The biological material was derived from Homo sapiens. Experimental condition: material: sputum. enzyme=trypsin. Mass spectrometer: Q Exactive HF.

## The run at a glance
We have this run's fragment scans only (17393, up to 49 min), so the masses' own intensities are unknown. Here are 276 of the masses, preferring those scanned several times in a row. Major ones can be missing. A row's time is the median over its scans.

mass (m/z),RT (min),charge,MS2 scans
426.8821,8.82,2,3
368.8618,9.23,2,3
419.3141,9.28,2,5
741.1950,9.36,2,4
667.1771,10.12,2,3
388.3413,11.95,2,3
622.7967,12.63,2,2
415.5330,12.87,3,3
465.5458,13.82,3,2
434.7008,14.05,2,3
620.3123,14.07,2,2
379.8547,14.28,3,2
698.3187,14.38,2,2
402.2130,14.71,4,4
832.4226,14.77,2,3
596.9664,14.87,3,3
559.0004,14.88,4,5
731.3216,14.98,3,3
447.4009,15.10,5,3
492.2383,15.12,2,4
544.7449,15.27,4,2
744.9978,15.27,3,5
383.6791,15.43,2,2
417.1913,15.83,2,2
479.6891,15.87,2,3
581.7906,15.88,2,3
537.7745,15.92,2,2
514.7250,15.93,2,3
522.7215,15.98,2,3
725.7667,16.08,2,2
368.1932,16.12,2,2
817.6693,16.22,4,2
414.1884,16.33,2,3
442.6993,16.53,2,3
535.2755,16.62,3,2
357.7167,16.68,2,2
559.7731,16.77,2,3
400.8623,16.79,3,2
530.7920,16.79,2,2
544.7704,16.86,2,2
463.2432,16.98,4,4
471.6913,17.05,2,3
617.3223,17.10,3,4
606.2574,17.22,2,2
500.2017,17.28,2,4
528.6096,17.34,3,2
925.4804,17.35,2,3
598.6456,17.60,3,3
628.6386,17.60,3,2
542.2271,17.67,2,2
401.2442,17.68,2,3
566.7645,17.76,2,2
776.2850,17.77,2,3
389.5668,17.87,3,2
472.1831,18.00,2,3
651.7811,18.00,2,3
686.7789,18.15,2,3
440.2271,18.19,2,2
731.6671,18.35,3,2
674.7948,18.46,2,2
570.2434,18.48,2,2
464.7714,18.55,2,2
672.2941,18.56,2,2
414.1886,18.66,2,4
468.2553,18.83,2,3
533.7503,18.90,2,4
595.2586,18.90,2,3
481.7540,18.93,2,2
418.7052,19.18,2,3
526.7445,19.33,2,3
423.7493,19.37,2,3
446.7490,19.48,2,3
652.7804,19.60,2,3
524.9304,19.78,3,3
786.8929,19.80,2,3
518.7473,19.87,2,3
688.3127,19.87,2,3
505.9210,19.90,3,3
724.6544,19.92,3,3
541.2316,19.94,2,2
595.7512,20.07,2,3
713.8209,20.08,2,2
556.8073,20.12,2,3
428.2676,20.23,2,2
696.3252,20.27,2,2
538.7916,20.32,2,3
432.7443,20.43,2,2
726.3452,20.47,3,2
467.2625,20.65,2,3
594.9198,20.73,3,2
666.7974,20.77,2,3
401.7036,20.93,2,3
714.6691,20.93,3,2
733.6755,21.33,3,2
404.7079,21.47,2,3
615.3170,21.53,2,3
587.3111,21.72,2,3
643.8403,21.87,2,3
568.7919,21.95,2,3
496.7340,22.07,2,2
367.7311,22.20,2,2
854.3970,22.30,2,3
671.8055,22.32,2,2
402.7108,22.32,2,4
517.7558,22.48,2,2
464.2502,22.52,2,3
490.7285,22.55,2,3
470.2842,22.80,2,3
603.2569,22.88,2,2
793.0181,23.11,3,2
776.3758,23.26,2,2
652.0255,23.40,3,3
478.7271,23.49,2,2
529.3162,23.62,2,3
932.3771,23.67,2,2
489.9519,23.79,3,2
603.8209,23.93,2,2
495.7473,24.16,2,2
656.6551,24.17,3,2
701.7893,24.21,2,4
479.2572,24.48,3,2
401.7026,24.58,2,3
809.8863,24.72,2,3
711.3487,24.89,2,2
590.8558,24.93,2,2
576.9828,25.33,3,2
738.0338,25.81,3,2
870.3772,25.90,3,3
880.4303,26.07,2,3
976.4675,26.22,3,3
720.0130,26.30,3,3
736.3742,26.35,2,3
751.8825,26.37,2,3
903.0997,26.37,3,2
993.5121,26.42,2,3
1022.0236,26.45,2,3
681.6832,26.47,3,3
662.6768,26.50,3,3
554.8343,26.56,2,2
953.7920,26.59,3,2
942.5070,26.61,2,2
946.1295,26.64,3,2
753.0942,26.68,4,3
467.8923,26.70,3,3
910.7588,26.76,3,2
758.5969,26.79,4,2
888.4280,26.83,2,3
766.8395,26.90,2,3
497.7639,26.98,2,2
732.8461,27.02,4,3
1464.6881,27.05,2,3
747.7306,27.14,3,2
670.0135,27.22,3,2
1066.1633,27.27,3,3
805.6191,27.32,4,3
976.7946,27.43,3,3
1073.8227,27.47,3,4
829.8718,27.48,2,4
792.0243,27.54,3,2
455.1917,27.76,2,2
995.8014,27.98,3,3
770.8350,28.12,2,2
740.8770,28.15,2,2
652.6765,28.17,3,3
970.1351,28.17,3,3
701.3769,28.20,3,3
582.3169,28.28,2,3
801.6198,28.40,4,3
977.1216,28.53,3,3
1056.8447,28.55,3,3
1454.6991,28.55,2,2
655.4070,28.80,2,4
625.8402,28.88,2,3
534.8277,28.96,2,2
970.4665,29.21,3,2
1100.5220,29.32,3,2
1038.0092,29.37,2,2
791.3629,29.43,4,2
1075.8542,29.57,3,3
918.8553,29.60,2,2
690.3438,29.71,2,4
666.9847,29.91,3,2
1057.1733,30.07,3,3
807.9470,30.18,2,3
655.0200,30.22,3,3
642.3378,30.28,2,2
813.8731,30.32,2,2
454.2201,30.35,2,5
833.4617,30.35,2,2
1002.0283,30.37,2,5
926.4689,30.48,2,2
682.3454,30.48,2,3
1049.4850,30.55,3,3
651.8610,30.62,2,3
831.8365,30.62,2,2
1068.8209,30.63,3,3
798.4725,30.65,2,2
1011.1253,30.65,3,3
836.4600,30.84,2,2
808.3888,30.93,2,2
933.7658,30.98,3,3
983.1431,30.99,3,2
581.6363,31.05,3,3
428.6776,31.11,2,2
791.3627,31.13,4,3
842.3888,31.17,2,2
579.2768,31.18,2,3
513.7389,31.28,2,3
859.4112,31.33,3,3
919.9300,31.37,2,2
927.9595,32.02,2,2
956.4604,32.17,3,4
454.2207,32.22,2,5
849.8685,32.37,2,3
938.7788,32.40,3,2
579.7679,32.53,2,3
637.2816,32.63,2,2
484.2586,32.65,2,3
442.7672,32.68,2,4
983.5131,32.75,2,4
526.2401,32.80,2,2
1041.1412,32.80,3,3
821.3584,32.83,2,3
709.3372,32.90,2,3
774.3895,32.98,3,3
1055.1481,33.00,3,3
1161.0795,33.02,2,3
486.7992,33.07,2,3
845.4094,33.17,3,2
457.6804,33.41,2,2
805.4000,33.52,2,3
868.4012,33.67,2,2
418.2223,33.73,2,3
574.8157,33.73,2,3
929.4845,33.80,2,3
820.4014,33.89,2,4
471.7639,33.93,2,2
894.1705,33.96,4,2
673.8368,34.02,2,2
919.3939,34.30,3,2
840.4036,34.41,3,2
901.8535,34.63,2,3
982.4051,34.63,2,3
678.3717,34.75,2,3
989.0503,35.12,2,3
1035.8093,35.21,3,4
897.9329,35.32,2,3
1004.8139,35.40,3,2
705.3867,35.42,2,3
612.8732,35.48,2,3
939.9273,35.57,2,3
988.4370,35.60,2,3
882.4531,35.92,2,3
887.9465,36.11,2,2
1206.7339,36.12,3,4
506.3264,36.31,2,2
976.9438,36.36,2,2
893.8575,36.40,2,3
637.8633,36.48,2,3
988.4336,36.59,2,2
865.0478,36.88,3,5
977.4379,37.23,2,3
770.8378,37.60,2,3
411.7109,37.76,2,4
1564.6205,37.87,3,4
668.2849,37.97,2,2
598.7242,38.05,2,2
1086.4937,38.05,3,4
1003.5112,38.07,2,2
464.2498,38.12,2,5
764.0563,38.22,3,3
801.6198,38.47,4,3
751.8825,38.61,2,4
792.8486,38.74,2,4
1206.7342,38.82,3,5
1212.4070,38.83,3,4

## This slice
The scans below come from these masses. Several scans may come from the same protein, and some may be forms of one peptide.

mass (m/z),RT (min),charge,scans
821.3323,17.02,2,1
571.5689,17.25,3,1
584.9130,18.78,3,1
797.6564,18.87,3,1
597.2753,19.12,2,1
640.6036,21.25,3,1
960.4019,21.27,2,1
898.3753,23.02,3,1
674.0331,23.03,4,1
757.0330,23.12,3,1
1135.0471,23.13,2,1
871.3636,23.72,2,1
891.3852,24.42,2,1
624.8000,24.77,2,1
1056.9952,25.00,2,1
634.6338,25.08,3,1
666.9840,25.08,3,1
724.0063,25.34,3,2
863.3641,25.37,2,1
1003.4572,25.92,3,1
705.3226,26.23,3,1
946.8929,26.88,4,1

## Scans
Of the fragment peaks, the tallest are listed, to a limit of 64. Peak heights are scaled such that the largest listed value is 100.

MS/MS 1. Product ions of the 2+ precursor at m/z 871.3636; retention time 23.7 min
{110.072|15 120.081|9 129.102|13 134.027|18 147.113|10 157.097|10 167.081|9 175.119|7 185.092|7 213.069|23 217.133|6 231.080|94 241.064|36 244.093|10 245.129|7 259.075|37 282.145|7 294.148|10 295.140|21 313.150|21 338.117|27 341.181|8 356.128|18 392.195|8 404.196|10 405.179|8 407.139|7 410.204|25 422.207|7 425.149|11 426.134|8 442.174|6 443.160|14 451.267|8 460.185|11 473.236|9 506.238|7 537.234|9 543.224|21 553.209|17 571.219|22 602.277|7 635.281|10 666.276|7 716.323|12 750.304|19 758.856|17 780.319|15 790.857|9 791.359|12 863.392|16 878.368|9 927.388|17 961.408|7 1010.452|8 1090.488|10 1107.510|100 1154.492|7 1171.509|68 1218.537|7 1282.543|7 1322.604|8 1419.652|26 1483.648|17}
Best candidate: none found

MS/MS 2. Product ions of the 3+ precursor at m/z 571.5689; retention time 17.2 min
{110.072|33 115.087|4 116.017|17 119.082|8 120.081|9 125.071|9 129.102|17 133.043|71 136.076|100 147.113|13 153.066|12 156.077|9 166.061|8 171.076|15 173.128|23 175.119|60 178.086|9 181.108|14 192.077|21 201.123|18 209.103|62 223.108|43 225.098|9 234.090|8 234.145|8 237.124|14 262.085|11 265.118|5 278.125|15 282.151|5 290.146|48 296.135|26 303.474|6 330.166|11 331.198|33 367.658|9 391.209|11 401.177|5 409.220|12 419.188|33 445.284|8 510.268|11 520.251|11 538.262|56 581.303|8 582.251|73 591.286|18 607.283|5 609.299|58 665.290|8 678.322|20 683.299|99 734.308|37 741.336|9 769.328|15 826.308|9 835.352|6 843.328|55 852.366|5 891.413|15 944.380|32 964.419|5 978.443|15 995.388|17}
Best candidate: AHSLEAC[+57.0215]TC[+57.0215]TYEDR
Estimated confidence: firm, 99%
Source protein: Mucin-5B (MUC5B, Q9HC84)
Explained peaks: 110.072 [imm. H]; 133.043 [imm. C(cam)]; 136.076 [imm. Y]; 173.128 [int SL-CO]; 175.119 [y_1+]; 181.108 [a_2+]; 201.123 [int SL]; 209.103 [b_2+]; 225.098 [int HS]; 234.090 [int C[+57.0215]T-CO]; 237.124 [int TY-CO]; 262.085 [int C[+57.0215]T]; 265.118 [int TY]; 278.125 [b_3-H2O+]; 290.146 [y_2+]; 296.135 [b_3+]; 330.166 [int SLE]; 391.209 [b_4-H2O+]; 401.177 [y_3-H2O+]; 409.220 [b_4+]; 419.188 [y_3+]; 510.268 [a_5+]; 520.251 [b_5-H2O+]; 538.262 [b_5+]; 581.303 [a_6+]; 582.251 [y_4+]; 591.286 [b_6-H2O+]; 609.299 [b_6+]; 665.290 [y_5-H2O+]; 683.299 [y_5+]; 741.336 [a_7+]; 769.328 [b_7+]; 826.308 [y_6-NH3+]; 843.328 [y_6+]; 852.366 [b_8-H2O+]; 944.380 [y_7+]

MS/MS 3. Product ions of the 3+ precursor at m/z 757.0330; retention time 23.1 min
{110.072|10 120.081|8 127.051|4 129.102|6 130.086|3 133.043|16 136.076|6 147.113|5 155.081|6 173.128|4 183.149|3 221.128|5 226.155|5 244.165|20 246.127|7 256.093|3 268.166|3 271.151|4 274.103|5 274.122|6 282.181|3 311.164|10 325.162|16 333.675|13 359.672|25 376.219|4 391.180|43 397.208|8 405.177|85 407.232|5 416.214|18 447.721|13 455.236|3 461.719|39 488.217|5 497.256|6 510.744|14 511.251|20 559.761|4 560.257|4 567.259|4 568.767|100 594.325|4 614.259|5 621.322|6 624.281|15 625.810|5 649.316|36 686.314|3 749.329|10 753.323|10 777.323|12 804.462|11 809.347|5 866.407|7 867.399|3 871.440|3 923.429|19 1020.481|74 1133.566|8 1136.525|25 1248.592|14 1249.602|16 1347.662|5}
Best candidate: RNPSGHC[+57.0215]LVDLPGLEGC[+57.0215]YPK
Estimated confidence: firm, 99%
Source protein: Mucin-5B (MUC5B, Q9HC84)
Explained peaks: 110.072 [imm. H]; 129.102 [y_1-H2O+]; 130.086 [y_1-NH3+]; 133.043 [imm. C(cam)]; 136.076 [imm. Y]; 147.113 [y_1+]; 155.081 [int PG]; 226.155 [y_2-H2O+]; 244.165 [y_2+]; 246.127 [int C[+57.0215]L-CO]; 268.166 [int LPG]; 271.151 [b_2+]; 274.122 [int C[+57.0215]L]; 325.162 [b_6++]; 397.208 [int PGLE]; 405.177 [b_7++]; 407.232 [y_3+]; 455.236 [b_4+]; 461.719 [b_8++]; 488.217 [int C[+57.0215]LVD]; 510.744 [y_9++]; 511.251 [b_9++]; 559.761 [b_10-H2O++]; 560.257 [b_10-NH3++]; 567.259 [y_4+]; 568.767 [b_10++]; 614.259 [int PGLEGC[+57.0215]]; 621.322 [a_6+]; 624.281 [y_5+]; 649.316 [b_6+]; 753.323 [y_6+]; 809.347 [b_7+]; 866.407 [y_7+]; 923.429 [y_8+]; 1020.481 [y_9+]; 1133.566 [y_10+]; 1136.525 [b_10+]; 1248.592 [y_11+]; 1249.602 [b_11+]; 1347.662 [y_12+]

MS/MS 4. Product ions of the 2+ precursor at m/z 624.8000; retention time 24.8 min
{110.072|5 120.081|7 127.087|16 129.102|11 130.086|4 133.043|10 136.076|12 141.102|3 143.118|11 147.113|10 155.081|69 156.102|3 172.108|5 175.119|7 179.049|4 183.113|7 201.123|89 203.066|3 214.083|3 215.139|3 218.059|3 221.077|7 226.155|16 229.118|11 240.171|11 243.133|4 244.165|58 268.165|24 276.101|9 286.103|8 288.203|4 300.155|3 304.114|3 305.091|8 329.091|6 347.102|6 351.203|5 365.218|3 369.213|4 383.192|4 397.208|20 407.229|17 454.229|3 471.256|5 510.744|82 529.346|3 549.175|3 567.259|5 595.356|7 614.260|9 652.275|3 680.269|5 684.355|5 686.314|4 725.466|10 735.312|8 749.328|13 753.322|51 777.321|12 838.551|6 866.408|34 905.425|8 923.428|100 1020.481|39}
Relative to scan 3, the neutral mass is about 1020.49 Da lighter. Shared peaks include scan 3's y_2+, y_3+, y_4+, y_6+, y_7+, y_8+, y_9+ and y_9++.
Best candidate: DLPGLEGC[+57.0215]YPK
Estimated confidence: firm, 99%
Source protein: Mucin-5B (MUC5B, Q9HC84)
Explained peaks: 127.087 [int PG-CO]; 129.102 [y_1-H2O+]; 130.086 [y_1-NH3+]; 133.043 [imm. C(cam)]; 136.076 [imm. Y]; 147.113 [y_1+]; 155.081 [int PG]; 201.123 [a_2+]; 215.139 [int LE-CO]; 218.059 [int GC[+57.0215]]; 226.155 [y_2-H2O+]; 229.118 [b_2+]; 243.133 [int LE]; 244.165 [y_2+]; 268.165 [int LPG]; 300.155 [int GLE]; 329.091 [int EGC[+57.0215]-H2O]; 347.102 [int EGC[+57.0215]]; 383.192 [b_4+]; 397.208 [int PGLE]; 407.229 [y_3+]; 454.229 [int PGLEG]; 510.744 [y_9++]; 567.259 [y_4+]; 614.260 [int PGLEGC[+57.0215]]; 735.312 [y_6-H2O+]; 753.322 [y_6+]; 866.408 [y_7+]; 905.425 [y_8-H2O+]; 923.428 [y_8+]; 1020.481 [y_9+]

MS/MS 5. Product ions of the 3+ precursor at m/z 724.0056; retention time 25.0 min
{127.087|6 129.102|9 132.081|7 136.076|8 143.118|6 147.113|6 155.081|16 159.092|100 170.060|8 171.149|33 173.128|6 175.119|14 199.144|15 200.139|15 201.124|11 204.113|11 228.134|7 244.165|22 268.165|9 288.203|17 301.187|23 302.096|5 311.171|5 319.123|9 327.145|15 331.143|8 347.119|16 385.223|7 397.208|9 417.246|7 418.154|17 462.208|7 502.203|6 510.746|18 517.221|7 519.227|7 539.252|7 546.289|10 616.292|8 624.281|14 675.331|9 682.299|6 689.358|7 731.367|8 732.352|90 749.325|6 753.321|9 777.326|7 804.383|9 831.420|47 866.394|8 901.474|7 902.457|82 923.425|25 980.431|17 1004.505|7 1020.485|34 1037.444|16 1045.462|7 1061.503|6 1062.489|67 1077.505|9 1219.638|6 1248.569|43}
Against scan 3, this peptide measures about 99.08 Da lighter. Shared peaks include that scan's y_1+, y_2+, y_5+, y_6+, y_7+, y_8+, y_9+ and y_9++. Moved by the same mass, divided by the ion's charge: scan 3's b_10+ to 1037.444 (b_9+ here), b_10++ to 519.227 (b_9++ here).
Best candidate: [+57.0215]-NPSGHC[+57.0215]LVDLPGLEGC[+57.0215]YPK
Estimated confidence: fair, 70%
Source protein: Mucin-5B (MUC5B, Q9HC84), if the peptide is right
Explained peaks: 129.102 [y_1-H2O+]; 136.076 [imm. Y]; 147.113 [y_1+]; 244.165 [y_2+]; 268.165 [int LPG]; 347.119 [b_6-NH3++]; 397.208 [int PGLE]; 510.746 [y_9++]; 519.227 [b_9++]; 616.292 [y_11-NH3++]; 624.281 [y_5+]; 753.321 [y_6+]; 866.394 [y_7+]; 923.425 [y_8+]; 1020.485 [y_9+]; 1037.444 [b_9+]

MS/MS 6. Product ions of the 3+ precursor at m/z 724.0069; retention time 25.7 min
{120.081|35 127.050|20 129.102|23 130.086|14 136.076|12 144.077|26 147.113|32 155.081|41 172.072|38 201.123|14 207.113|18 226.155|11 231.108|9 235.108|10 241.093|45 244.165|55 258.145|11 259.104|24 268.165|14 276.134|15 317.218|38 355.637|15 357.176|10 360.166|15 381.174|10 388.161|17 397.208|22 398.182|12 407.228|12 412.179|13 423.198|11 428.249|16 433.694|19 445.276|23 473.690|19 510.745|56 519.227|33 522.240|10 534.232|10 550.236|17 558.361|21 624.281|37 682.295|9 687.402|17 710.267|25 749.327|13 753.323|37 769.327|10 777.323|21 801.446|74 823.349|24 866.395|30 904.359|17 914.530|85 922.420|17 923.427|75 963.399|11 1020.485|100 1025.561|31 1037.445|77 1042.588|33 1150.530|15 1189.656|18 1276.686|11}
Compared with scan 3, this peptide measures about 99.08 Da lighter. Recurring here: that scan's y_1+, y_2+, y_3+, y_5+, y_6+, y_8+, y_9+ and y_9++. Moved by the same mass, divided by the ion's charge: that scan's b_2+ to 172.072 (b_1+ here), b_6+ to 550.236 (b_5+ here), b_7+ to 710.267 (b_6+ here), b_7++ to 355.637 (b_6++ here), b_8++ to 412.179 (b_7++ here).
Best candidate: [+57.0215]-NPSGHC[+57.0215]LVDLPGLEGC[+57.0215]YPK
Estimated confidence: good, 85%
Source protein: Mucin-5B (MUC5B, Q9HC84)
Explained peaks: 129.102 [y_1-H2O+]; 130.086 [y_1-NH3+]; 136.076 [imm. Y]; 144.077 [a_1+]; 147.113 [y_1+]; 155.081 [int PG]; 172.072 [b_1+]; 226.155 [y_2-H2O+]; 244.165 [y_2+]; 268.165 [int LPG]; 355.637 [b_6++]; 357.176 [int GLEG]; 397.208 [int PGLE]; 407.228 [y_3+]; 412.179 [b_7++]; 510.745 [y_9++]; 519.227 [b_9++]; 522.240 [a_5+]; 550.236 [b_5+]; 624.281 [y_5+]; 710.267 [b_6+]; 753.323 [y_6+]; 823.349 [b_7+]; 922.420 [b_8+]; 923.427 [y_8+]; 1020.485 [y_9+]; 1037.445 [b_9+]; 1150.530 [b_10+]

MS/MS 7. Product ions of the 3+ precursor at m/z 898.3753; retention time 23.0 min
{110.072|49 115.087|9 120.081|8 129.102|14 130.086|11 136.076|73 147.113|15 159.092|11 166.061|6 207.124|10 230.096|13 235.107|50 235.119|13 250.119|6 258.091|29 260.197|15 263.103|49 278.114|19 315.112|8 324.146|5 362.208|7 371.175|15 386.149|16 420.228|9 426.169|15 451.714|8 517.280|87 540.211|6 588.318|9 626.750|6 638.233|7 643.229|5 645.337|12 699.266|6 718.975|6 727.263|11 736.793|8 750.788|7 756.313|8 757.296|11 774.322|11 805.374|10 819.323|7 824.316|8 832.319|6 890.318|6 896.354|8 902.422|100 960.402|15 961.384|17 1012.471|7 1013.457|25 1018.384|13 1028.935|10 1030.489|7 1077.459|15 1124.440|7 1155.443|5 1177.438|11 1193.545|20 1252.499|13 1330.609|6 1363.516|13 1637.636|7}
Best candidate: DFYNPHGGC[+57.0215]EWHYQPC[+57.0215]GAPC[+57.0215]LK
Estimated confidence: firm, 99%
Source protein: Mucin-5B (MUC5B, Q9HC84)
Explained peaks: 110.072 [imm. H]; 120.081 [imm. F]; 129.102 [y_1-H2O+]; 130.086 [y_1-NH3+]; 136.076 [imm. Y]; 147.113 [y_1+]; 159.092 [imm. W]; 207.124 [int PH-CO]; 230.096 [int PC[+57.0215]-CO]; 235.107 [a_2+]; 235.119 [int PH]; 250.119 [int YN-CO]; 258.091 [int PC[+57.0215]]; 260.197 [y_2+]; 263.103 [b_2+]; 278.114 [int YN]; 315.112 [int PC[+57.0215]G]; 324.146 [int WH]; 371.175 [int PC[+57.0215]L]; 386.149 [int QPC[+57.0215]]; 420.228 [y_3+]; 426.169 [b_3+]; 451.714 [y_8++]; 517.280 [y_4+]; 540.211 [b_4+]; 588.318 [y_5+]; 638.233 [int PHGGC[+57.0215]E]; 643.229 [int PC[+57.0215]GAPC[+57.0215]]; 645.337 [y_6+]; 750.788 [b_12++]; 756.313 [b_6-H2O+]; 757.296 [b_6-NH3+]; 774.322 [b_6+]; 805.374 [y_7+]; 832.319 [b_13++]; 896.354 [b_14++]; 902.422 [y_8+]; 960.402 [y_16++]; 1013.457 [y_9-NH3+]; 1028.935 [y_17++]; 1030.489 [y_9+]; 1077.459 [y_18++]; 1177.438 [b_10+]; 1193.545 [y_10+]; 1330.609 [y_11+]; 1363.516 [b_11+]

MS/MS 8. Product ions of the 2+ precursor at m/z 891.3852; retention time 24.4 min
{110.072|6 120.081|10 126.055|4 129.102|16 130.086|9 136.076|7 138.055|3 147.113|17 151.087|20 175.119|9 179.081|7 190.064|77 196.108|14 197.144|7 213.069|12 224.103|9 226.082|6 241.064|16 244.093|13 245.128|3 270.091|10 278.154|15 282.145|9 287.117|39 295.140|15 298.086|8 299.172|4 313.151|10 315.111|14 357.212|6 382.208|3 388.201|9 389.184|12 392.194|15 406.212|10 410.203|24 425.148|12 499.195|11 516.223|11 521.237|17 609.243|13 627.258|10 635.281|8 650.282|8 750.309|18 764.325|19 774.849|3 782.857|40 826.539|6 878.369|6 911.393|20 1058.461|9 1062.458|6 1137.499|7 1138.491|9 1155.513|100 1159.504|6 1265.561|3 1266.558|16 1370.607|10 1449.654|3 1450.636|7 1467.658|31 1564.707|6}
Best candidate: [+57.0215]-C[+57.0215]PPSQPFFNEDQMK
Estimated confidence: good, 90%
Source protein: Mucin-5B (MUC5B, Q9HC84)
Explained peaks: 120.081 [imm. F]; 129.102 [y_1-H2O+]; 130.086 [y_1-NH3+]; 147.113 [y_1+]; 190.064 [a_1+]; 226.082 [int NE-H2O]; 244.093 [int NE]; 245.128 [int PF]; 278.154 [y_2+]; 282.145 [int PPS]; 287.117 [a_2+]; 295.140 [int PSQ-H2O]; 313.151 [int PSQ]; 315.111 [b_2+]; 388.201 [y_3-H2O+]; 389.184 [y_3-NH3+]; 392.194 [int PFF]; 406.212 [y_3+]; 410.203 [int PPSQ]; 499.195 [b_4+]; 521.237 [y_4+]; 609.243 [b_5-H2O+]; 627.258 [b_5+]; 635.281 [int PFFNE]; 650.282 [y_5+]; 750.309 [int PFFNED]; 764.325 [y_6+]; 782.857 [y_13++]; 911.393 [y_7+]; 1058.461 [y_8+]; 1137.499 [y_9-H2O+]; 1138.491 [y_9-NH3+]; 1155.513 [y_9+]; 1265.561 [y_10-H2O+]; 1266.558 [y_10-NH3+]; 1370.607 [y_11+]; 1449.654 [y_12-H2O+]; 1450.636 [y_12-NH3+]; 1467.658 [y_12+]; 1564.707 [y_13+]

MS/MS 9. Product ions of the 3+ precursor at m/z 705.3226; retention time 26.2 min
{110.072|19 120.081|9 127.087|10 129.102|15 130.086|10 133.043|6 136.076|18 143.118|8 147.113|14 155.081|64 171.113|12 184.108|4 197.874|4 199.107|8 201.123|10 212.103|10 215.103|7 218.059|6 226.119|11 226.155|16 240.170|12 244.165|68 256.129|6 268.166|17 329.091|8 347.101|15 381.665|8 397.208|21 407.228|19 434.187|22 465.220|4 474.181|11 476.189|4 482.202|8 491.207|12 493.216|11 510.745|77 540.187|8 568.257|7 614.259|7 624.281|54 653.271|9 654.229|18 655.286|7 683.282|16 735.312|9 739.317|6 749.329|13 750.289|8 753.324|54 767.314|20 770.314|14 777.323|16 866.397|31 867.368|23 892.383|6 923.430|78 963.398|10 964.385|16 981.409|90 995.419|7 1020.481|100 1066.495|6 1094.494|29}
Relative to scan 6, this peptide measures about 56.05 Da lighter. Shared peaks include scan 6's y_1+, y_2+, y_3+, y_5+, y_6+, y_8+, y_9+ and y_9++. Shifted by that mass, divided by the ion's charge: scan 6's b_6+ to 654.229, b_7+ to 767.314, b_9+ to 981.409, b_9++ to 491.207, b_10+ to 1094.494.
Best candidate: N[+0.9840]PSGHC[+57.0215]LVDLPGLEGC[+57.0215]YPK
Estimated confidence: tentative, 60%
Source protein: Mucin-5B (MUC5B, Q9HC84), if the peptide is right
Explained peaks: 110.072 [imm. H]; 127.087 [int PG-CO]; 129.102 [y_1-H2O+]; 130.086 [y_1-NH3+]; 133.043 [imm. C(cam)]; 136.076 [imm. Y]; 143.118 [int GL-CO]; 147.113 [y_1+]; 155.081 [int PG]; 171.113 [int GL]; 215.103 [int VD]; 218.059 [int GC[+57.0215]]; 226.155 [y_2-H2O+]; 244.165 [y_2+]; 268.166 [int LPG]; 329.091 [int EGC[+57.0215]-H2O]; 347.101 [int EGC[+57.0215]]; 397.208 [int PGLE]; 407.228 [y_3+]; 476.189 [b_5-H2O+]; 482.202 [b_9-H2O++]; 491.207 [b_9++]; 510.745 [y_9++]; 614.259 [int PGLEGC[+57.0215]]; 624.281 [y_5+]; 654.229 [b_6+]; 735.312 [y_6-H2O+]; 739.317 [a_7+]; 750.289 [b_7-NH3+]; 753.324 [y_6+]; 767.314 [b_7+]; 923.430 [y_8+]; 963.398 [b_9-H2O+]; 964.385 [b_9-NH3+]; 981.409 [b_9+]; 1020.481 [y_9+]; 1066.495 [a_10+]; 1094.494 [b_10+]

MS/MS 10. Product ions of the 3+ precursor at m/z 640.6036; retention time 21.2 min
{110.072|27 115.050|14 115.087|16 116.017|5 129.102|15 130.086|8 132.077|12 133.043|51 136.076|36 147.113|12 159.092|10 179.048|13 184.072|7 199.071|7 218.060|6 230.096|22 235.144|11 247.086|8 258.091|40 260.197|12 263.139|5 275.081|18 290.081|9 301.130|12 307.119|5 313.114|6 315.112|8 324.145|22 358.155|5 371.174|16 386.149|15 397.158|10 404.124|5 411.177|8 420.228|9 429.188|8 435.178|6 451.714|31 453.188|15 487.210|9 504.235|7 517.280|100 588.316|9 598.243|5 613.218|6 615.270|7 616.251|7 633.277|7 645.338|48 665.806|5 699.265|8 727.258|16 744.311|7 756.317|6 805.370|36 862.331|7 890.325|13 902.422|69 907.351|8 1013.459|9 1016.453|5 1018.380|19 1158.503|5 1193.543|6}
Relative to scan 7, the neutral mass is about 773.32 Da lighter. Shared peaks include scan 7's y_3+, y_4+, y_5+, y_6+, y_7+, y_8+, y_8++ and y_10+. Shifted by that mass: that scan's b_10+ to 404.124 (b_4+ here).
Best candidate: GGC[+57.0215]EWHYQPC[+57.0215]GAPC[+57.0215]LK
Estimated confidence: firm, 99%
Source protein: Mucin-5B (MUC5B, Q9HC84)
Explained peaks: 110.072 [imm. H]; 115.050 [b_2+]; 129.102 [y_1-H2O+]; 130.086 [y_1-NH3+]; 133.043 [imm. C(cam)]; 136.076 [imm. Y]; 147.113 [y_1+]; 159.092 [imm. W]; 218.060 [int GC[+57.0215]]; 230.096 [int PC[+57.0215]-CO]; 247.086 [a_3+]; 258.091 [int PC[+57.0215]]; 260.197 [y_2+]; 275.081 [b_3+]; 290.081 [int C[+57.0215]E]; 301.130 [int HY]; 315.112 [int PC[+57.0215]G]; 324.145 [int WH]; 371.174 [int PC[+57.0215]L]; 386.149 [int QPC[+57.0215]]; 404.124 [b_4+]; 420.228 [y_3+]; 429.188 [int HYQ]; 435.178 [int EWH-H2O]; 451.714 [y_8++]; 453.188 [int EWH]; 487.210 [int WHY]; 517.280 [y_4+]; 588.316 [y_5+]; 613.218 [int C[+57.0215]EWH]; 615.270 [int WHYQ]; 616.251 [int EWHY]; 645.338 [y_6+]; 665.806 [y_11++]; 699.265 [a_6+]; 727.258 [b_6+]; 805.370 [y_7+]; 862.331 [a_7+]; 890.325 [b_7+]; 902.422 [y_8+]; 1013.459 [y_9-NH3+]; 1018.380 [b_8+]; 1193.543 [y_10+]

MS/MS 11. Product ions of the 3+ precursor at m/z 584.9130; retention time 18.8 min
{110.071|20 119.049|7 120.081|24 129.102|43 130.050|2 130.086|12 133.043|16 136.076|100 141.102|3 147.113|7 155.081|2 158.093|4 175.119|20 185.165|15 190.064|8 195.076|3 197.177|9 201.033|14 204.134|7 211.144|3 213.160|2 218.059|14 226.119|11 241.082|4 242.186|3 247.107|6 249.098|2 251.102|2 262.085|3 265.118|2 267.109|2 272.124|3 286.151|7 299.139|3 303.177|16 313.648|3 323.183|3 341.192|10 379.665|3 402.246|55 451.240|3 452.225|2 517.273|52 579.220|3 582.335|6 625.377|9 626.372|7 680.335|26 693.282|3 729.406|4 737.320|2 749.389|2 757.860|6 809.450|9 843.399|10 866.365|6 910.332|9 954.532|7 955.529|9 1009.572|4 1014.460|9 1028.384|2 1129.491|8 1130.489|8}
Best candidate: GC[+57.0215]YDKDGNYYDVGAR
Estimated confidence: firm, 99%
Source protein: Mucin-5B (MUC5B, Q9HC84)
Explained peaks: 133.043 [imm. C(cam)]; 136.076 [imm. Y]; 158.093 [y_1-NH3+]; 175.119 [y_1+]; 190.064 [a_2+]; 218.059 [b_2+]; 272.124 [int DVG]; 286.151 [y_3-NH3+]; 303.177 [y_3+]; 402.246 [y_4+]; 517.273 [y_5+]; 680.335 [y_6+]; 843.399 [y_7+]; 910.332 [b_8+]; 1014.460 [y_9+]; 1129.491 [y_10+]; 1130.489 [y_10+ M+1]

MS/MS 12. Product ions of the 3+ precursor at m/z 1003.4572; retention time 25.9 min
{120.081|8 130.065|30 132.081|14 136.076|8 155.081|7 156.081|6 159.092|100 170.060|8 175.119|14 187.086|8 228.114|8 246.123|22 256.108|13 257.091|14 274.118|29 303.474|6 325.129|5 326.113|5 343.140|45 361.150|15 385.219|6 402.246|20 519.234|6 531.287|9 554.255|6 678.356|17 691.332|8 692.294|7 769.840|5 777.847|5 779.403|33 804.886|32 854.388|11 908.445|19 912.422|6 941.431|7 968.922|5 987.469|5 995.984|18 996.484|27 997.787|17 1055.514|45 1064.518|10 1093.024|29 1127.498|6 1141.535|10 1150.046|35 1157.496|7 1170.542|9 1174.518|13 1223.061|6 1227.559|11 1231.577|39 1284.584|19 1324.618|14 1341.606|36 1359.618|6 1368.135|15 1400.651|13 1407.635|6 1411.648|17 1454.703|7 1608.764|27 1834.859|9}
Best candidate: WSSWYNGHRPEPGLGGGDFETFENLR
Estimated confidence: firm, 99%
Source protein: Mucin-5B (MUC5B, Q9HC84)
Explained peaks: 120.081 [imm. F]; 136.076 [imm. Y]; 155.081 [int PG]; 159.092 [imm. W]; 175.119 [y_1+]; 246.123 [a_2+]; 256.108 [b_2-H2O+]; 274.118 [b_2+]; 343.140 [b_3-H2O+]; 361.150 [b_3+]; 385.219 [y_3-NH3+]; 402.246 [y_3+]; 531.287 [y_4+]; 678.356 [y_5+]; 777.847 [b_13++]; 779.403 [y_6+]; 804.886 [y_15++]; 854.388 [b_15-NH3++]; 908.445 [y_7+]; 912.422 [y_24+++]; 941.431 [y_25+++]; 968.922 [b_18-NH3++]; 987.469 [y_18-NH3++]; 995.984 [y_18++]; 996.484 [y_18++ M+1]; 997.787 [parent-NH3+++]; 1055.514 [y_8+]; 1064.518 [y_19++]; 1093.024 [y_20++]; 1141.535 [y_21-NH3++]; 1150.046 [y_21++]; 1157.496 [b_9-NH3+]; 1170.542 [y_9+]; 1174.518 [b_9+]; 1223.061 [y_22-NH3++]; 1227.559 [y_10+]; 1231.577 [y_22++]; 1284.584 [y_11+]; 1324.618 [y_23++]; 1341.606 [y_12+]; 1359.618 [y_24-NH3++]; 1368.135 [y_24++]; 1411.648 [y_25++]; 1454.703 [y_13+]; 1608.764 [y_15+]; 1834.859 [y_17+]

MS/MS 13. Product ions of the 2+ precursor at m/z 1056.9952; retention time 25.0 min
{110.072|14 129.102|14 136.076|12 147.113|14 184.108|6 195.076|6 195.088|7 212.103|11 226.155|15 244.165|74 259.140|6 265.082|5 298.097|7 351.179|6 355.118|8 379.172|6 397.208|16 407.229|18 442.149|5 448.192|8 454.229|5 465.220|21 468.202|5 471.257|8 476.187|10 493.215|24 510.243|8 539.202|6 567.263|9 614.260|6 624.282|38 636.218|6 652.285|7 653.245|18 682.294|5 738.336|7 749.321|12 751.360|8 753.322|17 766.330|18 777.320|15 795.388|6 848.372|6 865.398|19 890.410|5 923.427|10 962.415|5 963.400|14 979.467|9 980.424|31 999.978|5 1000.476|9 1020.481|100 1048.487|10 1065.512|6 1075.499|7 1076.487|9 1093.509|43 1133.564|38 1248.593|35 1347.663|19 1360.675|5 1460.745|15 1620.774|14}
Compared with scan 6, this peptide measures about 57.02 Da lighter. Shared peaks include that scan's y_1+, y_2+, y_3+, y_5+, y_6+, y_8+ and y_9+. Moved by the same mass: that scan's b_5+ to 493.215, b_6+ to 653.245, b_7+ to 766.330, b_8+ to 865.398, b_9+ to 980.424.
Best candidate: NPSGHC[+57.0215]LVDLPGLEGC[+57.0215]YPK
Estimated confidence: firm, 99%
Source protein: Mucin-5B (MUC5B, Q9HC84)
Explained peaks: 110.072 [imm. H]; 129.102 [y_1-H2O+]; 136.076 [imm. Y]; 147.113 [y_1+]; 184.108 [a_2+]; 195.076 [b_2-NH3+]; 195.088 [int GH]; 212.103 [b_2+]; 226.155 [y_2-H2O+]; 244.165 [y_2+]; 298.097 [int HC[+57.0215]]; 355.118 [int GHC[+57.0215]]; 379.172 [int PSGH]; 397.208 [int PGLE]; 407.229 [y_3+]; 442.149 [int SGHC[+57.0215]]; 454.229 [int PGLEG]; 465.220 [a_5+]; 468.202 [int GHC[+57.0215]L]; 476.187 [b_5-NH3+]; 493.215 [b_5+]; 539.202 [int PSGHC[+57.0215]]; 567.263 [y_4+]; 614.260 [int PGLEGC[+57.0215]]; 624.282 [y_5+]; 636.218 [b_6-NH3+]; 652.285 [int PSGHC[+57.0215]L]; 653.245 [b_6+]; 738.336 [a_7+]; 753.322 [y_6+]; 766.330 [b_7+]; 848.372 [b_8-NH3+]; 865.398 [b_8+]; 923.427 [y_8+]; 962.415 [b_9-H2O+]; 963.400 [b_9-NH3+]; 980.424 [b_9+]; 999.978 [y_18++]; 1000.476 [y_18++ M+1]; 1020.481 [y_9+]; 1048.487 [parent-NH3++]; 1065.512 [a_10+]; 1075.499 [b_10-H2O+]; 1076.487 [b_10-NH3+]; 1093.509 [b_10+]; 1133.564 [y_10+]; 1248.593 [y_11+]; 1347.663 [y_12+]; 1360.675 [b_13+]; 1460.745 [y_13+]; 1620.774 [y_14+]

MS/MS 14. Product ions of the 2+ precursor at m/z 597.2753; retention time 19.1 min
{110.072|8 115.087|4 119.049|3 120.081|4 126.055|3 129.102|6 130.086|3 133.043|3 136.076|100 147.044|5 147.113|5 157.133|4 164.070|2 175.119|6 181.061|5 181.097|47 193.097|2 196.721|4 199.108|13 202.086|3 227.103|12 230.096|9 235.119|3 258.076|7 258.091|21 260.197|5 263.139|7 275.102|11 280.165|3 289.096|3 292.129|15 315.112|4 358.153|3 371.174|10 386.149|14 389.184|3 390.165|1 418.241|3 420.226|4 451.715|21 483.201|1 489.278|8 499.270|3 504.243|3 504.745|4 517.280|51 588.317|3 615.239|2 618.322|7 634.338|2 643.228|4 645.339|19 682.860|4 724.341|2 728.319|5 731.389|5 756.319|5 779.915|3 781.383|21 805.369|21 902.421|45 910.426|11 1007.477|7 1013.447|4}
Against scan 10, this peptide measures about 726.25 Da lighter. Shared peaks include scan 10's y_2+, y_3+, y_4+, y_5+, y_6+, y_7+, y_8+ and y_8++. Moved by the same mass: that scan's b_8+ to 292.129 (b_2+ here).
Best candidate: YQPC[+57.0215]GAPC[+57.0215]LK
Estimated confidence: firm, 99%
Source protein: Mucin-5B (MUC5B, Q9HC84)
Explained peaks: 129.102 [y_1-H2O+]; 130.086 [y_1-NH3+]; 133.043 [imm. C(cam)]; 136.076 [imm. Y]; 147.113 [y_1+]; 230.096 [int PC[+57.0215]-CO]; 258.091 [int PC[+57.0215]]; 260.197 [y_2+]; 275.102 [b_2-NH3+]; 289.096 [int C[+57.0215]GA]; 292.129 [b_2+]; 315.112 [int PC[+57.0215]G]; 371.174 [b_3-H2O+]; 386.149 [int QPC[+57.0215]]; 389.184 [b_3+]; 420.226 [y_3+]; 451.715 [y_8++]; 483.201 [int PC[+57.0215]GAP]; 499.270 [y_4-H2O+]; 517.280 [y_4+]; 588.317 [y_5+]; 643.228 [int PC[+57.0215]GAPC[+57.0215]]; 645.339 [y_6+]; 756.319 [b_7-H2O+]; 805.369 [y_7+]; 902.421 [y_8+]; 1013.447 [y_9-NH3+]

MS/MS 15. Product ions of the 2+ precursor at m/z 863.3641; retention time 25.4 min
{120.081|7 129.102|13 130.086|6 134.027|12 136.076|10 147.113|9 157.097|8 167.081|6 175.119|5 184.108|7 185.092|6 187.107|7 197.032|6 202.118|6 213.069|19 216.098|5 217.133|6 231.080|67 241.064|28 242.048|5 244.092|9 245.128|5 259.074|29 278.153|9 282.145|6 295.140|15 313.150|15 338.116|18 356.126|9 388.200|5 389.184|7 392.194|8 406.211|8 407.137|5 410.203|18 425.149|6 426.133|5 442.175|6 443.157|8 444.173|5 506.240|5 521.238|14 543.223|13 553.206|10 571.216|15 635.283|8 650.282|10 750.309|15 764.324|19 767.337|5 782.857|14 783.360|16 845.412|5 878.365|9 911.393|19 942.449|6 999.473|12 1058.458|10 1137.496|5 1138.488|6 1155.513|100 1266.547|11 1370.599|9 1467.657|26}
Best candidate: no confident match

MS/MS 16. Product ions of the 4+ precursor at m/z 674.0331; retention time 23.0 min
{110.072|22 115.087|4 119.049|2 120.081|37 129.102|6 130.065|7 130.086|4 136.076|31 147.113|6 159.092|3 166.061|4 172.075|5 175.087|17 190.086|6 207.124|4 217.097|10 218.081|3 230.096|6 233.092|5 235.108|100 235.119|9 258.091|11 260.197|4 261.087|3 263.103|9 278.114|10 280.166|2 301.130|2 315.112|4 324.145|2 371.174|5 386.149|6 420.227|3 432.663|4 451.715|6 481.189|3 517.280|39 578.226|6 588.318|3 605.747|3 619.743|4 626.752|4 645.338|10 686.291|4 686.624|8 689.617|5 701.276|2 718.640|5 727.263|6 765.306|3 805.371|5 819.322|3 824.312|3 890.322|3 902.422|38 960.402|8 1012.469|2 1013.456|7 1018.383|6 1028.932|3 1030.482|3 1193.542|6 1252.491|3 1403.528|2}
The same neutral mass as scan 7, in a different charge state and at about the same time. Recurring here: scan 7's y_6+, y_7+, y_8+, y_8++, y_9+, y_10+, y_16++ and y_17++.
Best candidate: DFYNPHGGC[+57.0215]EWHYQPC[+57.0215]GAPC[+57.0215]LK
Estimated confidence: firm, 99%
Source protein: Mucin-5B (MUC5B, Q9HC84)
Explained peaks: 110.072 [imm. H]; 120.081 [imm. F]; 129.102 [y_1-H2O+]; 130.086 [y_1-NH3+]; 136.076 [imm. Y]; 147.113 [y_1+]; 159.092 [imm. W]; 207.124 [int PH-CO]; 230.096 [int PC[+57.0215]-CO]; 235.108 [a_2+]; 235.119 [int PH]; 258.091 [int PC[+57.0215]]; 260.197 [y_2+]; 263.103 [b_2+]; 278.114 [int YN]; 301.130 [int HY]; 315.112 [int PC[+57.0215]G]; 324.145 [int WH]; 371.174 [int PC[+57.0215]L]; 386.149 [int QPC[+57.0215]]; 420.227 [y_3+]; 451.715 [y_8++]; 517.280 [y_4+]; 588.318 [y_5+]; 645.338 [y_6+]; 686.291 [y_17+++]; 686.624 [y_17+++ M+1]; 718.640 [y_18+++]; 805.371 [y_7+]; 902.422 [y_8+]; 960.402 [y_16++]; 1013.456 [y_9-NH3+]; 1028.932 [y_17++]; 1030.482 [y_9+]; 1193.542 [y_10+]

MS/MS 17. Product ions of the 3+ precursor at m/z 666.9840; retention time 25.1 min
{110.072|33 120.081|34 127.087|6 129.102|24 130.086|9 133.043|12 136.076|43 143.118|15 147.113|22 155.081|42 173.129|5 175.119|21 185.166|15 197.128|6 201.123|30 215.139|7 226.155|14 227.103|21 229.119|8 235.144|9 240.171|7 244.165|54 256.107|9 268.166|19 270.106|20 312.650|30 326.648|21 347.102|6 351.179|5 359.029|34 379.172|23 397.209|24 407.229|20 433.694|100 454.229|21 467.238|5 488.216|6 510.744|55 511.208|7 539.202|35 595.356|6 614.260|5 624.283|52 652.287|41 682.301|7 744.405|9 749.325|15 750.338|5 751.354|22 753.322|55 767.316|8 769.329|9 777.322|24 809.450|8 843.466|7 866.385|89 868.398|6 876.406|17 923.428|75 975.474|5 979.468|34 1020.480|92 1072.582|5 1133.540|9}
Compared with scan 13, the neutral mass is about 114.05 Da lighter. Recurring here: that scan's y_1+, y_2+, y_3+, y_5+, y_6+, y_8+ and y_9+. Moved by the same mass: scan 13's b_5+ to 379.172 (b_4+ here), b_6+ to 539.202 (b_5+ here), b_7+ to 652.287 (b_6+ here), b_8+ to 751.354 (b_7+ here), b_9+ to 866.385 (b_8+ here).
Best candidate: PSGHC[+57.0215]LVDLPGLEGC[+57.0215]YPK
Estimated confidence: firm, 99%
Source protein: Mucin-5B (MUC5B, Q9HC84)
Explained peaks: 110.072 [imm. H]; 127.087 [int PG-CO]; 129.102 [y_1-H2O+]; 130.086 [y_1-NH3+]; 133.043 [imm. C(cam)]; 136.076 [imm. Y]; 147.113 [y_1+]; 155.081 [int PG]; 201.123 [int DL-CO]; 226.155 [y_2-H2O+]; 229.119 [int DL]; 244.165 [y_2+]; 268.166 [int LPG]; 270.106 [b_5++]; 326.648 [b_6++]; 347.102 [int EGC[+57.0215]]; 351.179 [a_4+]; 379.172 [b_4+]; 397.209 [int PGLE]; 407.229 [y_3+]; 433.694 [b_8++]; 454.229 [int PGLEG]; 488.216 [int C[+57.0215]LVD]; 510.744 [y_9++]; 511.208 [a_5+]; 539.202 [b_5+]; 614.260 [int PGLEGC[+57.0215]]; 624.283 [y_5+]; 652.287 [b_6+]; 751.354 [b_7+]; 753.322 [y_6+]; 866.385 [b_8+]; 923.428 [y_8+]; 979.468 [b_9+]; 1020.480 [y_9+]; 1133.540 [b_11+]

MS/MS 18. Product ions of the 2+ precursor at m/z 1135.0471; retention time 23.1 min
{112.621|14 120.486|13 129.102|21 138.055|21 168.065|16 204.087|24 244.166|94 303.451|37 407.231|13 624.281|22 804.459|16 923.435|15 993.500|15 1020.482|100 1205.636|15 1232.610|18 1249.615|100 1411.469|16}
The same neutral mass as scan 3, in a different charge state and at about the same time. Recurring here: that scan's b_11+, y_2+, y_3+, y_5+, y_8+ and y_9+.
Best candidate: RNPSGHC[+57.0215]LVDLPGLEGC[+57.0215]YPK
Estimated confidence: good, 90%
Source protein: Mucin-5B (MUC5B, Q9HC84)
Explained peaks: 129.102 [y_1-H2O+]; 244.166 [y_2+]; 407.231 [y_3+]; 624.281 [y_5+]; 923.435 [y_8+]; 1020.482 [y_9+]; 1249.615 [b_11+]

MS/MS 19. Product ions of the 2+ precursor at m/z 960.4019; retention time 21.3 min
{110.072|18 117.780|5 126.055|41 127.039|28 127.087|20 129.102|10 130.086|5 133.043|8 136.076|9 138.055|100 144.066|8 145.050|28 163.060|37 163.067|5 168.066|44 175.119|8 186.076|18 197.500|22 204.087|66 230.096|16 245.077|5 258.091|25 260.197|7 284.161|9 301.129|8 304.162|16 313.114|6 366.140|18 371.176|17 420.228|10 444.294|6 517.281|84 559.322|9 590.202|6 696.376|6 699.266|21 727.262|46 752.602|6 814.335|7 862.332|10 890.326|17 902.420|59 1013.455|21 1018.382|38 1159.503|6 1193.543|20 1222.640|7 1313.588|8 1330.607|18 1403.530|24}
Same neutral mass as scan 10, at another charge and at about the same time. Recurring here: scan 10's b_6+, b_7+, b_8+, y_2+, y_3+, y_4+, y_8+ and y_10+.
Best candidate: GGC[+57.0215]EWHYQPC[+57.0215]GAPC[+57.0215]LK
Estimated confidence: good, 90%
Source protein: Mucin-5B (MUC5B, Q9HC84)
Explained peaks: 110.072 [imm. H]; 129.102 [y_1-H2O+]; 130.086 [y_1-NH3+]; 133.043 [imm. C(cam)]; 136.076 [imm. Y]; 260.197 [y_2+]; 371.176 [int PC[+57.0215]L]; 420.228 [y_3+]; 517.281 [y_4+]; 590.202 [b_5+]; 699.266 [a_6+]; 727.262 [b_6+]; 862.332 [a_7+]; 890.326 [b_7+]; 902.420 [y_8+]; 1013.455 [y_9-NH3+]; 1018.382 [b_8+]; 1193.543 [y_10+]; 1313.588 [y_11-NH3+]; 1330.607 [y_11+]; 1403.530 [b_12+]

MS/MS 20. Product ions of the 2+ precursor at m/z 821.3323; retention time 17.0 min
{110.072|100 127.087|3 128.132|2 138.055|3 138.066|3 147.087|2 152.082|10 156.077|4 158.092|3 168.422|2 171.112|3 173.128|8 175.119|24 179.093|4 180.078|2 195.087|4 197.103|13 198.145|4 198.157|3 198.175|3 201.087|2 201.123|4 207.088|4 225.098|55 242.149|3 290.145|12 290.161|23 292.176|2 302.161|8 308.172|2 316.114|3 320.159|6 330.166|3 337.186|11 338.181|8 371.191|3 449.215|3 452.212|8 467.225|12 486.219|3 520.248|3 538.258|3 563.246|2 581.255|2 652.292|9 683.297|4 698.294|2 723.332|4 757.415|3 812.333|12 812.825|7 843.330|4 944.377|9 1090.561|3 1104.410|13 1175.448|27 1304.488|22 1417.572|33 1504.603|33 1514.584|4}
Relative to scan 2, the neutral mass is about 71.03 Da lighter. The peaks in common include scan 2's y_1+, y_2+, y_5+, y_6+ and y_7+. Moved by the same mass: that scan's b_3+ to 225.098 (b_2+ here), b_4+ to 338.181 (b_3+ here), b_5+ to 467.225 (b_4+ here), b_6+ to 538.258 (b_5+ here), b_7+ to 698.294 (b_6+ here).
Best candidate: HSLEAC[+57.0215]TC[+57.0215]TYEDR
Estimated confidence: firm, 99%
Source protein: Mucin-5B (MUC5B, Q9HC84)
Explained peaks: 110.072 [imm. H]; 158.092 [y_1-NH3+]; 173.128 [int SL-CO]; 175.119 [y_1+]; 197.103 [a_2+]; 201.087 [int EA]; 201.123 [int SL]; 207.088 [b_2-H2O+]; 225.098 [b_2+]; 290.145 [y_2+]; 330.166 [int SLE]; 338.181 [b_3+]; 449.215 [b_4-H2O+]; 467.225 [b_4+]; 520.248 [b_5-H2O+]; 538.258 [b_5+]; 683.297 [y_5+]; 698.294 [b_6+]; 812.333 [parent-H2O++]; 812.825 [parent-NH3++]; 843.330 [y_6+]; 944.377 [y_7+]; 1104.410 [y_8+]; 1175.448 [y_9+]; 1304.488 [y_10+]; 1417.572 [y_11+]; 1504.603 [y_12+]

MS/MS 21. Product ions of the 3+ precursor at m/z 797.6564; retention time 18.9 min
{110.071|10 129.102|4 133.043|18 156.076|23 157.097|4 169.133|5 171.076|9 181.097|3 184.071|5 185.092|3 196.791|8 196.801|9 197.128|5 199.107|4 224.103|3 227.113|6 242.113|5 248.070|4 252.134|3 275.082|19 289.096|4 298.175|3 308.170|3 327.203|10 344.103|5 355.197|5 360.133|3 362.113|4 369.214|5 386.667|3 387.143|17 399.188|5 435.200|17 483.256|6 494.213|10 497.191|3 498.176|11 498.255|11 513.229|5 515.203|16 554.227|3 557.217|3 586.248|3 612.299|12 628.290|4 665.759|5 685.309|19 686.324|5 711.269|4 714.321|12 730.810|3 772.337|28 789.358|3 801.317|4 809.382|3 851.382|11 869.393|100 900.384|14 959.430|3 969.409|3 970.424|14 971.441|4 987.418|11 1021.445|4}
Best candidate: VPTAENC[+57.0215]QSC[+57.0215]NC[+57.0215]TPSGIQC[+57.0215]AH
Estimated confidence: firm, 99%
Source protein: Mucin-5B (MUC5B, Q9HC84)
Explained peaks: 110.071 [imm. H]; 133.043 [imm. C(cam)]; 156.076 [y_1+]; 157.097 [int PS-CO]; 169.133 [a_2+]; 181.097 [int PT-H2O]; 185.092 [int PS]; 197.128 [b_2+]; 199.107 [int PT]; 224.103 [int PSG-H2O]; 227.113 [y_2+]; 242.113 [int PSG]; 248.070 [int SC[+57.0215]]; 275.082 [int NC[+57.0215]]; 289.096 [int C[+57.0215]Q]; 298.175 [b_3+]; 344.103 [int SC[+57.0215]N-H2O]; 355.197 [int PSGI]; 360.133 [int QC[+57.0215]A]; 362.113 [int SC[+57.0215]N]; 369.214 [b_4+]; 387.143 [y_3+]; 399.188 [int PTAE]; 435.200 [y_8++]; 483.256 [int PSGIQ]; 497.191 [y_4-H2O+]; 498.176 [y_4-NH3+]; 498.255 [b_5+]; 513.229 [int PTAEN]; 515.203 [y_4+]; 612.299 [b_6+]; 628.290 [y_5+]; 685.309 [y_6+]; 801.317 [y_14-H2O++]; 851.382 [y_8-H2O+]; 869.393 [y_8+]; 900.384 [b_8+]; 959.430 [a_9+]; 969.409 [b_9-H2O+]; 987.418 [b_9+]

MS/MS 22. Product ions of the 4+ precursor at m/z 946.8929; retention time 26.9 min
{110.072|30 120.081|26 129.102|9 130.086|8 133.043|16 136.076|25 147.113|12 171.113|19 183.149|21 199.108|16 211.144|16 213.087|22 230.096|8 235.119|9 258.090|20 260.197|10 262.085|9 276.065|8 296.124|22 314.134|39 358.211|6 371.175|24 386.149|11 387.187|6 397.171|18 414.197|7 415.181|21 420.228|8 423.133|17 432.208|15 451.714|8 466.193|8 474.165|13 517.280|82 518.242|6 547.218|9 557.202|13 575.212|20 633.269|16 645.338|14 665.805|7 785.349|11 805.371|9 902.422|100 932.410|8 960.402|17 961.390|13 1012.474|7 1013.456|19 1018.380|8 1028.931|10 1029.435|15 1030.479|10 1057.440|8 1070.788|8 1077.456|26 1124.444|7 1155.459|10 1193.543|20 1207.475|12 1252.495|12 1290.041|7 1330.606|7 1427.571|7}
Against scan 7, the neutral mass is about 1091.44 Da heavier. Shared peaks include that scan's y_8+, y_8++, y_9+, y_10+, y_11+, y_16++, y_17++ and y_18++.
Best candidate: TPDTC[+57.0215]PLFC[+57.0215]DFYNPHGGC[+57.0215]EWHYQPC[+57.0215]GAPC[+57.0215]LK
Estimated confidence: firm, 99%
Source protein: Mucin-5B (MUC5B, Q9HC84)
Explained peaks: 110.072 [imm. H]; 120.081 [imm. F]; 129.102 [y_1-H2O+]; 130.086 [y_1-NH3+]; 133.043 [imm. C(cam)]; 136.076 [imm. Y]; 147.113 [y_1+]; 171.113 [a_2+]; 183.149 [int PL-CO]; 199.108 [b_2+]; 211.144 [int PL]; 213.087 [int PD]; 230.096 [int C[+57.0215]P-CO]; 235.119 [int PH]; 258.090 [int C[+57.0215]P]; 260.197 [y_2+]; 262.085 [int TC[+57.0215]]; 276.065 [int C[+57.0215]D]; 296.124 [b_3-H2O+]; 314.134 [b_3+]; 358.211 [int PLF]; 371.175 [int C[+57.0215]PL]; 386.149 [int QPC[+57.0215]]; 387.187 [a_4+]; 397.171 [b_4-H2O+]; 415.181 [b_4+]; 420.228 [y_3+]; 423.133 [int FC[+57.0215]D]; 451.714 [y_8++]; 474.165 [int PDTC[+57.0215]]; 517.280 [y_4+]; 518.242 [int C[+57.0215]PLF]; 547.218 [a_5+]; 557.202 [b_5-H2O+]; 575.212 [b_5+]; 633.269 [int PLFC[+57.0215]D]; 645.338 [y_6+]; 665.805 [y_11++]; 785.349 [b_7+]; 805.371 [y_7+]; 902.422 [y_8+]; 932.410 [b_8+]; 960.402 [y_16++]; 1013.456 [y_9-NH3+]; 1028.931 [y_17++]; 1029.435 [y_17++ M+1]; 1030.479 [y_9+]; 1070.788 [y_26+++]; 1077.456 [y_18++]; 1193.543 [y_10+]; 1207.475 [b_10+]; 1330.606 [y_11+]

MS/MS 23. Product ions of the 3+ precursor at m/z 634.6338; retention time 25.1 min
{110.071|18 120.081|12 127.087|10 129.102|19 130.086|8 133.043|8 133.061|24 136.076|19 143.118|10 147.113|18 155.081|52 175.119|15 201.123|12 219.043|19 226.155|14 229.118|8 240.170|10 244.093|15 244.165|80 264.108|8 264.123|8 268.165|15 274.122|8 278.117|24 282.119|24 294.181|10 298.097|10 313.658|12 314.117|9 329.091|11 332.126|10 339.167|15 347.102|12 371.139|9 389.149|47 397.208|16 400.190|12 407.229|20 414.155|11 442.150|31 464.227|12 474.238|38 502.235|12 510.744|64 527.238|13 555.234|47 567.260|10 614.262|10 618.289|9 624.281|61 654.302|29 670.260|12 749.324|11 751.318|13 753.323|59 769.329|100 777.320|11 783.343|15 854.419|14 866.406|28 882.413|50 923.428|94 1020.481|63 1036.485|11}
Compared with scan 17, the neutral mass is about 97.05 Da lighter. Recurring here: that scan's y_1+, y_2+, y_3+, y_5+, y_6+, y_8+, y_9+ and y_9++. Shifted by that mass: scan 17's b_4+ to 282.119 (b_3+ here), b_5+ to 442.150 (b_4+ here), b_6+ to 555.234 (b_5+ here), b_7+ to 654.302 (b_6+ here), b_8+ to 769.329 (b_7+ here).
Best candidate: SGHC[+57.0215]LVDLPGLEGC[+57.0215]YPK
Estimated confidence: firm, 99%
Source protein: Mucin-5B (MUC5B, Q9HC84)
Explained peaks: 110.071 [imm. H]; 127.087 [int PG-CO]; 129.102 [y_1-H2O+]; 130.086 [y_1-NH3+]; 133.043 [imm. C(cam)]; 136.076 [imm. Y]; 147.113 [y_1+]; 155.081 [int PG]; 201.123 [int DL-CO]; 226.155 [y_2-H2O+]; 229.118 [int DL]; 244.165 [y_2+]; 264.108 [b_3-H2O+]; 268.165 [int LPG]; 274.122 [int C[+57.0215]L]; 282.119 [b_3+]; 298.097 [int HC[+57.0215]]; 329.091 [int EGC[+57.0215]-H2O]; 347.102 [int EGC[+57.0215]]; 397.208 [int PGLE]; 407.229 [y_3+]; 414.155 [a_4+]; 442.150 [b_4+]; 502.235 [y_9-NH3++]; 510.744 [y_9++]; 527.238 [a_5+]; 555.234 [b_5+]; 567.260 [y_4+]; 614.262 [int PGLEGC[+57.0215]]; 624.281 [y_5+]; 654.302 [b_6+]; 751.318 [b_7-H2O+]; 753.323 [y_6+]; 769.329 [b_7+]; 854.419 [a_8+]; 866.406 [y_7+]; 882.413 [b_8+]; 923.428 [y_8+]; 1020.481 [y_9+]; 1036.485 [b_10+]

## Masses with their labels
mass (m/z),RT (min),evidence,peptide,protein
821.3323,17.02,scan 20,HSLEAC[+57.0215]TC[+57.0215]TYEDR,MUC5B
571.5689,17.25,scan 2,AHSLEAC[+57.0215]TC[+57.0215]TYEDR,MUC5B
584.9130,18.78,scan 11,GC[+57.0215]YDKDGNYYDVGAR,MUC5B
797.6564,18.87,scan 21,VPTAENC[+57.0215]QSC[+57.0215]NC[+57.0215]TPSGIQC[+57.0215]AH,MUC5B
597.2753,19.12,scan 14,YQPC[+57.0215]GAPC[+57.0215]LK,MUC5B
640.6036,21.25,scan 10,GGC[+57.0215]EWHYQPC[+57.0215]GAPC[+57.0215]LK,MUC5B
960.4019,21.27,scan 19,GGC[+57.0215]EWHYQPC[+57.0215]GAPC[+57.0215]LK,MUC5B
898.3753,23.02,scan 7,DFYNPHGGC[+57.0215]EWHYQPC[+57.0215]GAPC[+57.0215]LK,MUC5B
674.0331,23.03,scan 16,DFYNPHGGC[+57.0215]EWHYQPC[+57.0215]GAPC[+57.0215]LK,MUC5B
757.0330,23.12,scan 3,RNPSGHC[+57.0215]LVDLPGLEGC[+57.0215]YPK,MUC5B
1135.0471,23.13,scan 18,RNPSGHC[+57.0215]LVDLPGLEGC[+57.0215]YPK,MUC5B
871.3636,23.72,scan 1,unknown,-
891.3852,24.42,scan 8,[+57.0215]-C[+57.0215]PPSQPFFNEDQMK,MUC5B
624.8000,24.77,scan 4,DLPGLEGC[+57.0215]YPK,MUC5B
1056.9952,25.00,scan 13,NPSGHC[+57.0215]LVDLPGLEGC[+57.0215]YPK,MUC5B
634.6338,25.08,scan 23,SGHC[+57.0215]LVDLPGLEGC[+57.0215]YPK,MUC5B
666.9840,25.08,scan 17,PSGHC[+57.0215]LVDLPGLEGC[+57.0215]YPK,MUC5B
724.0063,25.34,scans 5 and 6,[+57.0215]-NPSGHC[+57.0215]LVDLPGLEGC[+57.0215]YPK,MUC5B
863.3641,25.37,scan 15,unknown,-
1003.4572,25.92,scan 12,WSSWYNGHRPEPGLGGGDFETFENLR,MUC5B
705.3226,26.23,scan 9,N[+0.9840]PSGHC[+57.0215]LVDLPGLEGC[+57.0215]YPK (uncertain),"MUC5B, if the peptide is right"
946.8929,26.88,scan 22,TPDTC[+57.0215]PLFC[+57.0215]DFYNPHGGC[+57.0215]EWHYQPC[+57.0215]GAPC[+57.0215]LK,MUC5B

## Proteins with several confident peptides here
- Scans 2, 3, 4, 6, 7, 8, 10, 11, 12, 13, 14, 16, 17, 18, 19, 20, 21, 22 and 23: 15 peptides of Mucin-5B (MUC5B, Q9HC84). These scans cover residues 1147-1177, 1180-1213, 1219-1266 and 1340-1365 of its 5762 residues. Scans 5 and 9 may belong here too.